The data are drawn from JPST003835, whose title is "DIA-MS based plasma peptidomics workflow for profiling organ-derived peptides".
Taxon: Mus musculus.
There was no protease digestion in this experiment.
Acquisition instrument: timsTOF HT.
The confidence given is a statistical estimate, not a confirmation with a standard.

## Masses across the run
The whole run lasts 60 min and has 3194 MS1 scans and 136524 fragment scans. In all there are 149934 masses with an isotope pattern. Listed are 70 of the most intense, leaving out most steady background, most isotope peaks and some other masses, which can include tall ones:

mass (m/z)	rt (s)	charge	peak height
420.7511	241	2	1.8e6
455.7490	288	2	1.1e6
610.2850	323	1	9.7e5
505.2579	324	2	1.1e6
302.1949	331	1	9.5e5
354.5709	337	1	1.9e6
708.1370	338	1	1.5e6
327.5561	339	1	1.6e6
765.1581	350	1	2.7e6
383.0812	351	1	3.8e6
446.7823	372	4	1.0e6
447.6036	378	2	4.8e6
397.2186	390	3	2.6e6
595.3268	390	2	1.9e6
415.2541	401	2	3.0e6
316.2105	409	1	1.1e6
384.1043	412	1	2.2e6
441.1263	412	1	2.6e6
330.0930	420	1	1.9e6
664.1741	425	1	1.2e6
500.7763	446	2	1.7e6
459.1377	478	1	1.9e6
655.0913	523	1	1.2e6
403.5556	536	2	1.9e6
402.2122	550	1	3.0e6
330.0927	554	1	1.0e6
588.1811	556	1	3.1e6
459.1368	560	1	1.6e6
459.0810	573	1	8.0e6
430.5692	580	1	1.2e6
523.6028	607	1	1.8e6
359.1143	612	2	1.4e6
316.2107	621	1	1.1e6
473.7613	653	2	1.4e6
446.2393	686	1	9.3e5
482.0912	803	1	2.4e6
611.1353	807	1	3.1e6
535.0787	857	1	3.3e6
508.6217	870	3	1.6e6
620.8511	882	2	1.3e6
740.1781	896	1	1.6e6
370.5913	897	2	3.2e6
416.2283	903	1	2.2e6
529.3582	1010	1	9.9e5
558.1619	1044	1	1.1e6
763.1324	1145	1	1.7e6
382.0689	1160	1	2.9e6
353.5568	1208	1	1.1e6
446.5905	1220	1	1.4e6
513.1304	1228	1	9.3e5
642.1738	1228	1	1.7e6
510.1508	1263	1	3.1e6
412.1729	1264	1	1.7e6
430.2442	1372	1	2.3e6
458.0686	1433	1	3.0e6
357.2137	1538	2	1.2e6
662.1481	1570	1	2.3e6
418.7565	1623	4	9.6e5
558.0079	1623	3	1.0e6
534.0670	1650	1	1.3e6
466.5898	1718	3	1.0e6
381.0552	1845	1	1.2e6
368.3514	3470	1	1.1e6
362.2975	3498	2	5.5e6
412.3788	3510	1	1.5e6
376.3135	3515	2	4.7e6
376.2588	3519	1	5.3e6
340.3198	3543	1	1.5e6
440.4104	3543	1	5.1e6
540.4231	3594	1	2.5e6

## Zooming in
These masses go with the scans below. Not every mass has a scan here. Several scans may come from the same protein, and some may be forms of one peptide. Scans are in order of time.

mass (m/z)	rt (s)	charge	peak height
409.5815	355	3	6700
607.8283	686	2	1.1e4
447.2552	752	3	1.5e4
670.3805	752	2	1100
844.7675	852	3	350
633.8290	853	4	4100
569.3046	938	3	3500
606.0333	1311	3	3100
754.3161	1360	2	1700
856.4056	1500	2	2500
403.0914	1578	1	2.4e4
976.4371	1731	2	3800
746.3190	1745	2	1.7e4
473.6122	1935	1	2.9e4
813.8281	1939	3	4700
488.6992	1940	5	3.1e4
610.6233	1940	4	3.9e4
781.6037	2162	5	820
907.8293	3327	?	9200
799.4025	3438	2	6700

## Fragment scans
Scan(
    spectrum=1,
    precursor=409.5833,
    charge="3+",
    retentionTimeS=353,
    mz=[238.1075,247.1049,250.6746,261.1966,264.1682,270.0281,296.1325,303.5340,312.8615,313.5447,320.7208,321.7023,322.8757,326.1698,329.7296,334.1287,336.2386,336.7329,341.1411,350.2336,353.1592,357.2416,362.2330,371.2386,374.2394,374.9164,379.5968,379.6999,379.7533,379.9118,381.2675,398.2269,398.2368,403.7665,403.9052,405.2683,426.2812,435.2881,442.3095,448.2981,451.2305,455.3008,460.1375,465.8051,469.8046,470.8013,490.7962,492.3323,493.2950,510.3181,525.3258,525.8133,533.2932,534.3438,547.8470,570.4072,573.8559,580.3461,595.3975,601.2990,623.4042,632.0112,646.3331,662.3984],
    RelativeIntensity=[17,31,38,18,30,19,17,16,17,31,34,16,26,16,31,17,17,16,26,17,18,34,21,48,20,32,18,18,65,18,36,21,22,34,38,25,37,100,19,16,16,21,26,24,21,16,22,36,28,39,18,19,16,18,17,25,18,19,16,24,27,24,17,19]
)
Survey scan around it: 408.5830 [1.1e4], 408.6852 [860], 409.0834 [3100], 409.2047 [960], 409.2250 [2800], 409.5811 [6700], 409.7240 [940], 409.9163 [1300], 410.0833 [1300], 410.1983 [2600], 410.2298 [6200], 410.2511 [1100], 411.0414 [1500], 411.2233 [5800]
Shortlist:
* KVARKGGGLAGVGG - fairly high, 90%
From: Transmembrane protein 102 (Tmem102, Q3UPR7)
Peaks accounted for:
455.30: b4
320.72: b6++
469.80: b10++
547.85: b12++
623.40: b6-NH3
403.91: p-NH3+++

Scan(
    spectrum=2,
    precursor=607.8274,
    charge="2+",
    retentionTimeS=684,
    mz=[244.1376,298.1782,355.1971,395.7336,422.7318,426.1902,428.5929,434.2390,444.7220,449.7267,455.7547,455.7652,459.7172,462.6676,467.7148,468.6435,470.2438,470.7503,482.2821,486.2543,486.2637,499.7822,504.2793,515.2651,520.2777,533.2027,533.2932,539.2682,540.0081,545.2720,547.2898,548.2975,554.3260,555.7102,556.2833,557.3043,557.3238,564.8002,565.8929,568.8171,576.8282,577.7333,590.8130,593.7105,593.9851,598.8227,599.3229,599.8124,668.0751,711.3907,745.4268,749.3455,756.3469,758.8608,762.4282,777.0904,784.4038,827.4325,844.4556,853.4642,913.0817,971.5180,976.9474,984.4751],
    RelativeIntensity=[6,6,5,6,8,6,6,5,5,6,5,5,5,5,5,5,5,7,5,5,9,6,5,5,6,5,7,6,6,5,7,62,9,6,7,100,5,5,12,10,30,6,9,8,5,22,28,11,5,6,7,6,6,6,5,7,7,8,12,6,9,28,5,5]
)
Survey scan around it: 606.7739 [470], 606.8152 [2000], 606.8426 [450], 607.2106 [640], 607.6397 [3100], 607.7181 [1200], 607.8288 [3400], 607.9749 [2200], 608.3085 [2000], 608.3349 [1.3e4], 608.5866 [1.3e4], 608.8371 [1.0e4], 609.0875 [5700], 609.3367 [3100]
Shortlist:
* SRPEIQRLDT - medium, 65%
From: CKLF-like MARVEL transmembrane domain-containing protein 4 (Cmtm4, Q8CJ61), if the peptide is right
Peaks accounted for:
504.28: y4
745.43: y6
971.52: y8
486.26: y8++
244.14: b2
470.24: b4
711.39: b6
434.24: b7++
548.30: b9++
598.82: p-H2O++
599.32: p-NH3++

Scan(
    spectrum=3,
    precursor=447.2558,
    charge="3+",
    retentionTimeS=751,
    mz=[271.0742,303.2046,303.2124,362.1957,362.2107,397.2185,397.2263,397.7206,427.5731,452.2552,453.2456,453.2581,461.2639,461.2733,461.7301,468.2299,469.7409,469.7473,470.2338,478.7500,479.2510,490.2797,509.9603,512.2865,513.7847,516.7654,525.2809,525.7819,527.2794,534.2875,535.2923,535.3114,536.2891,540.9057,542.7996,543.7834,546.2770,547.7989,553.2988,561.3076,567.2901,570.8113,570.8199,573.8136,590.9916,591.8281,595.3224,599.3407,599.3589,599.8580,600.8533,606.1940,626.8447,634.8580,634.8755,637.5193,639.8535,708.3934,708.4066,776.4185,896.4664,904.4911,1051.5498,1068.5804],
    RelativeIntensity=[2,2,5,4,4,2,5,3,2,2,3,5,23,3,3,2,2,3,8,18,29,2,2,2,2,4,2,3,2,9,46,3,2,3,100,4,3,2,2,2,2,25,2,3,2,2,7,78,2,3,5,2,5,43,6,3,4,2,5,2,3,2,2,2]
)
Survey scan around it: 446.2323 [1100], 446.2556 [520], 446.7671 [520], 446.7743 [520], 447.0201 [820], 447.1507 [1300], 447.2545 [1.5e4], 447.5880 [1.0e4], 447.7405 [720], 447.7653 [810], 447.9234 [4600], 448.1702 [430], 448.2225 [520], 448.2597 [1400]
Shortlist:
* AALYGRLYERK - high, 99%
From: Biotinidase (Btd, Q8CIF4)
Peaks accounted for:
303.21: y2
595.32: y4
708.41: y5
461.26: y7++
542.80: y8++
599.34: y9++
634.86: y10++
904.49: y7-NH3
452.26: y7-H2O++
534.29: y8-NH3++
490.28: internal LYGR

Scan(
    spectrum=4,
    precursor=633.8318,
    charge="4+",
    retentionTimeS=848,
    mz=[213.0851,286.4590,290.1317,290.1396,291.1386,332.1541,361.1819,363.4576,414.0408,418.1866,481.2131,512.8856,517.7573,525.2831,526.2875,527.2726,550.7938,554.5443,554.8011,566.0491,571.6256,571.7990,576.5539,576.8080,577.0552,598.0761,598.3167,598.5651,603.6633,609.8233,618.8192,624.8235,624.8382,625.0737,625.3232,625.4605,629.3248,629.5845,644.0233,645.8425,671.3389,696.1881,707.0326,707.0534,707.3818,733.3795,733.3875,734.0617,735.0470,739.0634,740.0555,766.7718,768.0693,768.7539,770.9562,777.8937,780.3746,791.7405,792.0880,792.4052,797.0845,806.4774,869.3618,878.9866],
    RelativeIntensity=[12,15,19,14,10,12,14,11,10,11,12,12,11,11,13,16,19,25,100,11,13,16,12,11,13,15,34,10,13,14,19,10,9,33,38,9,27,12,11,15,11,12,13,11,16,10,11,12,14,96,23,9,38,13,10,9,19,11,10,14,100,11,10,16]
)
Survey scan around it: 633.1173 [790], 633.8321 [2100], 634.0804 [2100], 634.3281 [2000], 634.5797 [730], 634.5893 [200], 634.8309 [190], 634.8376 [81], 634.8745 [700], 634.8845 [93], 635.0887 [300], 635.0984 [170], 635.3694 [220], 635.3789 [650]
Shortlist:
* [Acetyl]-TSSPVSRVVYNGKRNSSPRSPTN - fairly high, 90%
From: Mapk-regulated corepressor-interacting protein 1 (Mcrip1, Q3UGS4)
Peaks accounted for:
418.19: y4
671.34: y6
739.06: y20+++
554.54: y20++++
768.07: y21+++
797.08: y22+++
525.28: b14+++
780.37: y14-H2O++
213.09: b2-H2O
550.79: b10-H2O++
290.13: a3
629.32: p-H2O++++

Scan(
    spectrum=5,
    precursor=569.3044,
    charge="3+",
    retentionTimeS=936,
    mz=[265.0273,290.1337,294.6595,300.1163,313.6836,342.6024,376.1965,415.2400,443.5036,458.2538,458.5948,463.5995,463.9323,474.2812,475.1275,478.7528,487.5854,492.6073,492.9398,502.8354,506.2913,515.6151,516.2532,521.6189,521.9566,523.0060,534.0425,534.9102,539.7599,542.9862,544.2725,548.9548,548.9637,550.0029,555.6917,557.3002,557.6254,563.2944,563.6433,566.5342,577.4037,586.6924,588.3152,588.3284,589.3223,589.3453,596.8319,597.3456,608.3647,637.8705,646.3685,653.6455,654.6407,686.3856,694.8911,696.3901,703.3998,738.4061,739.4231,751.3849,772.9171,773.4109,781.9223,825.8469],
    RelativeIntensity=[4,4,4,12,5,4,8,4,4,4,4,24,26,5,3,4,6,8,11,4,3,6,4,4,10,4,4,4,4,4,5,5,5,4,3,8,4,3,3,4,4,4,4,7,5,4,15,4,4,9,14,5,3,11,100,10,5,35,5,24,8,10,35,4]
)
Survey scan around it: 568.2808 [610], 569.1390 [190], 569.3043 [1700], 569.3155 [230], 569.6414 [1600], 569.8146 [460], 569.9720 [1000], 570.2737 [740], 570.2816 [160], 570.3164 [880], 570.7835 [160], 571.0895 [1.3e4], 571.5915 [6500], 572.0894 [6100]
Compared with scan 4, the neutral mass is about 826.41 Da lighter. Moved by the same mass, divided by the ion's charge: that scan's y20+++ to 463.60 (y12+++ here), y21+++ to 492.61 (y13+++ here), y22+++ to 521.62 (y14+++ here).
Shortlist:
* [Acetyl]-TSSPVSRVVYNGKRN - high, 99%
From: Mapk-regulated corepressor-interacting protein 1 (Mcrip1, Q3UGS4)
Peaks accounted for:
474.28: y4
588.32: y5
751.38: y6
376.20: y6++
596.83: y10++
646.37: y11++
694.89: y12++
463.60: y12+++
738.41: y13++
492.61: y13+++
781.92: y14++
521.62: y14+++
686.39: y12-NH3++
772.92: y14-H2O++
773.41: y14-NH3++
300.12: b3-H2O
290.13: a3
563.29: p-H2O+++
463.93: y12+++ isotope
492.94: y13+++ isotope

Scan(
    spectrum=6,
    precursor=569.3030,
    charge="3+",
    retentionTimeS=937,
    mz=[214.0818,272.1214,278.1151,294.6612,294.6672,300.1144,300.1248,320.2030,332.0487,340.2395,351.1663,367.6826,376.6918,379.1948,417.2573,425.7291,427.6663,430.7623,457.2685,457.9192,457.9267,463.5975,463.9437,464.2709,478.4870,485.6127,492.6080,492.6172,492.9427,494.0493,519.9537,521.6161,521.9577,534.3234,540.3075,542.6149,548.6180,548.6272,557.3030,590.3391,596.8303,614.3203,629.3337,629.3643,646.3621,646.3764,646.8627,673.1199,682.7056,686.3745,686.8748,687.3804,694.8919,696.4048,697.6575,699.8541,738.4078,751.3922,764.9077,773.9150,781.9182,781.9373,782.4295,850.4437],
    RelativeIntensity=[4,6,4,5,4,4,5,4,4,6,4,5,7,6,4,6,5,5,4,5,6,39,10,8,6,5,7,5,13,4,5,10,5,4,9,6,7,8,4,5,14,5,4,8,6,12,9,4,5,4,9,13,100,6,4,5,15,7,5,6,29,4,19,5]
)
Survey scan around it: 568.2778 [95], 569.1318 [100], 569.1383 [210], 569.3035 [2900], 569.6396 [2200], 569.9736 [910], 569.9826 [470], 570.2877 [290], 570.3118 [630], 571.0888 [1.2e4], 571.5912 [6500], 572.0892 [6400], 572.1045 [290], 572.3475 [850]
The same precursor as scan 5 and at about the same time. Recurring here: that scan's y10++, y11++, y12++, y12+++, y13++, y13+++, y14++ and y14+++.
Shortlist:
* [Acetyl]-TSSPVSRVVYNGKRN - high, 99%
From: Mapk-regulated corepressor-interacting protein 1 (Mcrip1, Q3UGS4)
Peaks accounted for:
417.26: y3
294.67: y5++
751.39: y6
850.44: y7
425.73: y7++
596.83: y10++
646.36: y11++
694.89: y12++
463.60: y12+++
738.41: y13++
492.61: y13+++
781.92: y14++
521.62: y14+++
379.19: b7++
367.68: y6-NH3++
686.37: y12-NH3++
300.11: b3-H2O
272.12: internal SSP
492.94: y13+++ isotope
646.86: y11++ isotope

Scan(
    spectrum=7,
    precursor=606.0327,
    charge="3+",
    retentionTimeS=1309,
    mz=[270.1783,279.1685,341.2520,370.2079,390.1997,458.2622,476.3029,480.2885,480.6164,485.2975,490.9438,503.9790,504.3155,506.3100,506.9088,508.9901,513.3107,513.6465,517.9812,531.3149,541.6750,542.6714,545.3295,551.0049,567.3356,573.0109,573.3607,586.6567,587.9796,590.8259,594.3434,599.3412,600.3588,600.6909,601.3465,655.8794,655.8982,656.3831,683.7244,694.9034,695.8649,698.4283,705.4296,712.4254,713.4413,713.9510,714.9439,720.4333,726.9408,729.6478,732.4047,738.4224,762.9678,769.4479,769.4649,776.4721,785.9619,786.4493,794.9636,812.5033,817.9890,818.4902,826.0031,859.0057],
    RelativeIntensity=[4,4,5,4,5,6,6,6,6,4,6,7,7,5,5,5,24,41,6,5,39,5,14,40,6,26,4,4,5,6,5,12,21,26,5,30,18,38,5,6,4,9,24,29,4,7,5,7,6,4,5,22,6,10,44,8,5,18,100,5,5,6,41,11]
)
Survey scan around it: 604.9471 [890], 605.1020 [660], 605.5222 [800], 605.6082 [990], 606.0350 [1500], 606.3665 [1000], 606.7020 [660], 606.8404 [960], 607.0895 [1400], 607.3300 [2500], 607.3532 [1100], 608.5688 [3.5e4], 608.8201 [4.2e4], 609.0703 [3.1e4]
Shortlist:
* VKLSKEAKQRLQQLF - high, 99%
From: Mitochondrial import receptor subunit TOM7 homolog (Tomm7, Q9D173)
Peaks accounted for:
279.17: y2
694.90: y11++
738.42: y12++
794.96: y13++
859.01: y14++
573.01: y14+++
341.25: b3
705.43: b12++
769.46: b13++
826.00: b14++
390.20: y3-NH3
458.26: y7-NH3++
785.96: y13-H2O++
786.45: y13-NH3++
270.18: b5-NH3++
600.36: p-NH3+++
370.21: internal LQQ
600.69: p-NH3+++ isotope

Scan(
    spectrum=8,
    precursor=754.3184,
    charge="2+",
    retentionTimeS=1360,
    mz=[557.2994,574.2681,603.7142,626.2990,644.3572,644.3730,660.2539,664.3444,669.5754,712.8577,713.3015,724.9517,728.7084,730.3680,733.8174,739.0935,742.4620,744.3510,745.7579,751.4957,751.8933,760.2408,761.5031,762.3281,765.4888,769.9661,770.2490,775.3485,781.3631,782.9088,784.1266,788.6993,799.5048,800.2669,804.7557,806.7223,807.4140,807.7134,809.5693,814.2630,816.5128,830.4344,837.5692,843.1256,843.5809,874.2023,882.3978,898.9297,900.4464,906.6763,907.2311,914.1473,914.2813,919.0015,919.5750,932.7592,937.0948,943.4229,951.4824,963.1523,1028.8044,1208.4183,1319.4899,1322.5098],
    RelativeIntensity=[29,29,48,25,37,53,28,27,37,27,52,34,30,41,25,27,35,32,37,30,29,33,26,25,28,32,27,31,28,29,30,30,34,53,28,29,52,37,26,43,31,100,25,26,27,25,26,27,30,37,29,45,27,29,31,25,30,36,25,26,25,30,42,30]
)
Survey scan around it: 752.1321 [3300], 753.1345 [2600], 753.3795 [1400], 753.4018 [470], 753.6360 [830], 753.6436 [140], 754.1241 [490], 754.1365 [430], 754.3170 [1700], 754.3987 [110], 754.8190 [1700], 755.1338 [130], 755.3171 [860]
Shortlist:
* [Acetyl]-M[Oxidation]EDEDGEDRALLG - fairly high, 90%
From: Lysosomal dipeptide transporter MFSD1 (Mfsd1, Q9DC37)
Peaks accounted for:
644.37: y6
830.43: y8
603.71: b10++
1319.49: b11
660.25: b11++

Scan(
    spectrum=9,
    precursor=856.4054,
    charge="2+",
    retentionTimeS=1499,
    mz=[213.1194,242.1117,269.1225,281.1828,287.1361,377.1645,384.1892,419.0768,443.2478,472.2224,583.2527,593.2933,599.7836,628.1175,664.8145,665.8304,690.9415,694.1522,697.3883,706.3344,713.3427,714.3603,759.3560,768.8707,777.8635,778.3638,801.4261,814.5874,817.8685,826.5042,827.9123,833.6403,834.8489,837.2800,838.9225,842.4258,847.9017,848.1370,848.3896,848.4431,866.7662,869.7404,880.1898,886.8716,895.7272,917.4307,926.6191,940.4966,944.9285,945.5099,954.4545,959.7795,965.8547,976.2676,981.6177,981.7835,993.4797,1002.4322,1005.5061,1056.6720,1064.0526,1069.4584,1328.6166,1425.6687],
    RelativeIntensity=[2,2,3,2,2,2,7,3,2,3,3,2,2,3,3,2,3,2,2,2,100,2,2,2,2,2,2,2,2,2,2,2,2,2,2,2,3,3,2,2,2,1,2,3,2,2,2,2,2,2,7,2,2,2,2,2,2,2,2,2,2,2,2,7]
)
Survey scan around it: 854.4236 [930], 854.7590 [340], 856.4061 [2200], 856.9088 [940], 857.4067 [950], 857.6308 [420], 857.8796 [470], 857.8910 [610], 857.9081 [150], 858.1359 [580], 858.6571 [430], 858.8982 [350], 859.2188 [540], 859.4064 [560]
Shortlist:
* ASQPPYNPTYMDSLK - fairly high, 90%
From: Protein shisa-5 (Shisa5, Q9D7I0)
Peaks accounted for:
593.29: y5
954.45: y8
1328.62: y11
664.81: y11++
1425.67: y12
713.34: y12++
287.14: b3
384.19: b4
768.87: y13-NH3++
269.12: b3-H2O
847.90: p-NH3++
472.22: internal PPYN

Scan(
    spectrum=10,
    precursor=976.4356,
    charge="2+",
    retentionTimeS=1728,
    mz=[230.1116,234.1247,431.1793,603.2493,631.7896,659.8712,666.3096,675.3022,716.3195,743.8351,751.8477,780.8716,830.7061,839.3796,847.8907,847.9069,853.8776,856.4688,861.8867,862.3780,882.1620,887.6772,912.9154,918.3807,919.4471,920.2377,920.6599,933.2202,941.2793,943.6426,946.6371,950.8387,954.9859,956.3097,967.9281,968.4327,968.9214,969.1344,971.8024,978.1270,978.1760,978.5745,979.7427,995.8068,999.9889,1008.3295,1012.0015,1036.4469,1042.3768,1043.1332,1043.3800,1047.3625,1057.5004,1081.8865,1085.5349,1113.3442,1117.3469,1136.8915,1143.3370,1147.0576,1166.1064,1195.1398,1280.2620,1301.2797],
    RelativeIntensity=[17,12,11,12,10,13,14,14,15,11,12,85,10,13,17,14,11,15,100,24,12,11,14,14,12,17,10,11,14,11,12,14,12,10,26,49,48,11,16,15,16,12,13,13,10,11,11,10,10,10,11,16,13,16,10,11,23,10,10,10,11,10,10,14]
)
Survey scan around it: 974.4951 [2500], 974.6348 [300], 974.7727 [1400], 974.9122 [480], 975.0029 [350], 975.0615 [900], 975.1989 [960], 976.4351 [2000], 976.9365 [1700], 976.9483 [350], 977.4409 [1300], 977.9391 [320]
Shortlist:
* [Acetyl]-SFDPNLLHNNGHNGYPN - fairly high, 90%
From: Cold shock domain-containing protein E1 (Csde1, Q91W50)
Peaks accounted for:
230.11: y2
780.87: y14++
603.25: b5
716.32: b6
751.85: b13++
861.89: b15++
967.93: p-NH3++
968.43: p-NH3++ isotope

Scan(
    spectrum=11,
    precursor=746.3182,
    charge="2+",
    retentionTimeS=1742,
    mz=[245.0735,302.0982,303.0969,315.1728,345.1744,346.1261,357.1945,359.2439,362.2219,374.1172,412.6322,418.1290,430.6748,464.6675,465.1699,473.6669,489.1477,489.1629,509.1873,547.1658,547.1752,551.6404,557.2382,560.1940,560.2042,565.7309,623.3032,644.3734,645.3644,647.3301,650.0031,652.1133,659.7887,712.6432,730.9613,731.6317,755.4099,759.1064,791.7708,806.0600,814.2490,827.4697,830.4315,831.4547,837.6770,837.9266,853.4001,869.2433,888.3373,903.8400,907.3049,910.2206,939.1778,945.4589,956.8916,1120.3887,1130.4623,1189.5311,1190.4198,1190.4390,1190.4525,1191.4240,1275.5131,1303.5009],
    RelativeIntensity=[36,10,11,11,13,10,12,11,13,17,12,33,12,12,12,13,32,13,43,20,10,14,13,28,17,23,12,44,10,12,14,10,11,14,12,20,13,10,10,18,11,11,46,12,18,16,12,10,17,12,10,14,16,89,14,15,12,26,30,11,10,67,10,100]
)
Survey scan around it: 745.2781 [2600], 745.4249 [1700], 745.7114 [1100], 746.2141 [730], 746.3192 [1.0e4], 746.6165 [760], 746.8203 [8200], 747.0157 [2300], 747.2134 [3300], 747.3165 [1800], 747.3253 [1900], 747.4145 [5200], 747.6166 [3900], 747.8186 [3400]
Relative to scan 8, the neutral mass is about 16.00 Da lighter. Recurring here: that scan's y6 and y8. Moved by the same mass: scan 8's b11 to 1303.50.
Shortlist:
* [Acetyl]-MEDEDGEDRALLG - high, 99%
From: Lysosomal dipeptide transporter MFSD1 (Mfsd1, Q9DC37)
Peaks accounted for:
644.37: y6
830.43: y8
945.46: y9
1189.53: y11
659.79: y12++
303.10: b2
418.13: b3
547.17: b4
560.19: b9++
1190.42: b10
1303.50: b11
755.41: y7-H2O
1275.51: a11
302.10: internal EDG
374.12: internal EDE

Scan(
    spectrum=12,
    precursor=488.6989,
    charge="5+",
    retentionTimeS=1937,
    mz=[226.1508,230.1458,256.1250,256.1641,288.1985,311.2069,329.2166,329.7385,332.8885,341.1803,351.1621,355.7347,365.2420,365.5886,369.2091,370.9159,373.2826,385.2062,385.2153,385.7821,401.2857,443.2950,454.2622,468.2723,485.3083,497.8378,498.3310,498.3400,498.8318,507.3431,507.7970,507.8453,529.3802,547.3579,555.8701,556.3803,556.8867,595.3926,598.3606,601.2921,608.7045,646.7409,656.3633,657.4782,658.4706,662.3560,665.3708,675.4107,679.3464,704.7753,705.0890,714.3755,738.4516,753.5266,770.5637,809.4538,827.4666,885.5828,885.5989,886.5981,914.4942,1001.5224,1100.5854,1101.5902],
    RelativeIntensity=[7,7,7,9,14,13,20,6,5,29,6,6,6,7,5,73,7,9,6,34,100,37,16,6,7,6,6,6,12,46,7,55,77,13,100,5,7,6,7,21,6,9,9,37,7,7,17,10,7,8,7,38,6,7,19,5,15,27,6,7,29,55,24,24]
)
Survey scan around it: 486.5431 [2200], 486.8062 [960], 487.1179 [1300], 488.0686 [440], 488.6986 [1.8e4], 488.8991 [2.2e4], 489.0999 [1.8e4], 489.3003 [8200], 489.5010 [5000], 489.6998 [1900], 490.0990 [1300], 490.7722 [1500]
Shortlist:
* TKVSSLIERISDPKDLKKLLR - high, 99%
From: Protein disulfide-isomerase A5 (Pdia5, Q921X9)
Peaks accounted for:
288.20: y2
401.29: y3
529.38: y4
657.48: y5
770.56: y6
385.78: y6++
885.58: y7
443.30: y7++
507.34: y8++
555.87: y9++
370.92: y9+++
608.70: y15+++
675.41: y17+++
230.15: b2
329.22: b3
507.80: b9++
665.37: b12++
753.53: y6-NH3
498.34: y8-H2O++
498.83: y8-NH3++
547.36: y9-NH3++
311.21: b3-H2O
598.36: b6-H2O
656.36: b12-H2O++
341.18: internal DPK
454.26: internal PKDL
485.31: internal KDLK
507.85: y8++ isotope

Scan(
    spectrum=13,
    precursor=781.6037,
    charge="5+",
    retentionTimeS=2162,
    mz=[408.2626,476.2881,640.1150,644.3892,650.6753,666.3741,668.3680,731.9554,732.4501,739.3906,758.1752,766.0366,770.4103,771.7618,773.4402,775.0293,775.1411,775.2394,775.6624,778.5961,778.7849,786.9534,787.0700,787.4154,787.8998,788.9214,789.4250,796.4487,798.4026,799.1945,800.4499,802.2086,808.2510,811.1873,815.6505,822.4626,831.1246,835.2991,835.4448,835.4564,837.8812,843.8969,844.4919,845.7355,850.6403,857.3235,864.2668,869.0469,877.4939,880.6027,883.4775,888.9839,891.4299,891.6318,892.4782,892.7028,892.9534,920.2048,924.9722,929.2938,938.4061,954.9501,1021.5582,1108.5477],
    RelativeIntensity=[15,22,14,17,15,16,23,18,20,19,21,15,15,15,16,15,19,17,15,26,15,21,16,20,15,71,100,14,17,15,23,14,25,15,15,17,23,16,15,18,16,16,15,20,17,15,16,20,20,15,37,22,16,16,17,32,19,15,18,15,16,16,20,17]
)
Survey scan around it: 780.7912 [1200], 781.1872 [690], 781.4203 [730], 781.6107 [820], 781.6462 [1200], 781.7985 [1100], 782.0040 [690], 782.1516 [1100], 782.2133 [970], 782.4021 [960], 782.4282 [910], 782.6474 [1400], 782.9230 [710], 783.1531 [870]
Shortlist: no peptide assigned

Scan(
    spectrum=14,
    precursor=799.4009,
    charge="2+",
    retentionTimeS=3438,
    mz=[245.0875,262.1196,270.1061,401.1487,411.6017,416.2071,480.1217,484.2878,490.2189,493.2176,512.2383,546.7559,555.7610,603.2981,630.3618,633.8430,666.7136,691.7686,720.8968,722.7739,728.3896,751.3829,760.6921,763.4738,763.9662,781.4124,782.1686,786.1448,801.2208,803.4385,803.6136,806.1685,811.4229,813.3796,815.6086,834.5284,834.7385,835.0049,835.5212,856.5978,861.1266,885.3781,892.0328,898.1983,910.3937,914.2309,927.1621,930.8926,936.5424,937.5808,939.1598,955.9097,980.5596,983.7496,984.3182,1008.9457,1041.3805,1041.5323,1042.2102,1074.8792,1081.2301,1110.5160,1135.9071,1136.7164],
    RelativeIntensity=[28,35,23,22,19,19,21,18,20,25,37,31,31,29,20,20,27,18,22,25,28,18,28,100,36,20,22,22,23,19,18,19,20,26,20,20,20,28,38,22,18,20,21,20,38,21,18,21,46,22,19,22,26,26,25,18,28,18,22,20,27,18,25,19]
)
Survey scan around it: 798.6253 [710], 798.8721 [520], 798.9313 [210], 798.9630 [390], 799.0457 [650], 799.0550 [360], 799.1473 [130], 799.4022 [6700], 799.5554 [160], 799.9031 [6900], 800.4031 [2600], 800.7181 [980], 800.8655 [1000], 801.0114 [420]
Shortlist:
* DPGMPEPSVLSLLWG - fairly high, 90%
From: Mitochondrial import receptor subunit TOM7 homolog (Tomm7, Q9D173)
Peaks accounted for:
262.12: y2
270.11: b3
401.15: b4
910.39: b9
1110.52: b11

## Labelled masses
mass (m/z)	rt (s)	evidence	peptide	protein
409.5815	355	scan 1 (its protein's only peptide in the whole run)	KVARKGGGLAGVGG	Tmem102 (rests on one peptide)
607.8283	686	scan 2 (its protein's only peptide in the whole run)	SRPEIQRLDT (uncertain)	Cmtm4, if the peptide is right (rests on one peptide)
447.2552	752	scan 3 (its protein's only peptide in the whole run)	AALYGRLYERK	Btd (rests on one peptide)
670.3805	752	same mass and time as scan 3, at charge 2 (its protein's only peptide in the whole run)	AALYGRLYERK	Btd (rests on one peptide)
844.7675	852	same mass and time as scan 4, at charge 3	[Acetyl]-TSSPVSRVVYNGKRNSSPRSPTN	Mcrip1
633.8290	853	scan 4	[Acetyl]-TSSPVSRVVYNGKRNSSPRSPTN	Mcrip1
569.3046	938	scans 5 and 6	[Acetyl]-TSSPVSRVVYNGKRN	Mcrip1
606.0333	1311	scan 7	VKLSKEAKQRLQQLF	Tomm7
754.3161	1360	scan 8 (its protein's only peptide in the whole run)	[Acetyl]-M[Oxidation]EDEDGEDRALLG	Mfsd1 (rests on one peptide)
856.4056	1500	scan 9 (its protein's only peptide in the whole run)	ASQPPYNPTYMDSLK	Shisa5 (rests on one peptide)
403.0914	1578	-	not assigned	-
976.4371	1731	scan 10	[Acetyl]-SFDPNLLHNNGHNGYPN	Csde1
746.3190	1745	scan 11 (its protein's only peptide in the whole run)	[Acetyl]-MEDEDGEDRALLG	Mfsd1 (rests on one peptide)
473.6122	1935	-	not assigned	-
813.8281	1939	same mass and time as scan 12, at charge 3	TKVSSLIERISDPKDLKKLLR	Pdia5
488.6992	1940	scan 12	TKVSSLIERISDPKDLKKLLR	Pdia5
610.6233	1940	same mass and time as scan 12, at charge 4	TKVSSLIERISDPKDLKKLLR	Pdia5
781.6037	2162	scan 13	not assigned	-
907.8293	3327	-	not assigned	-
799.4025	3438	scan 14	DPGMPEPSVLSLLWG	Tomm7

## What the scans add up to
- Scans 4, 5 and 6: 2 peptides of Mapk-regulated corepressor-interacting protein 1 (Mcrip1, Q3UGS4). These scans cover residues 2-24 of its 97 residues.
- Scans 7 and 14: 2 peptides of Mitochondrial import receptor subunit TOM7 homolog (Tomm7, Q9D173). These scans cover residues 2-16 and 41-55 of its 55 residues.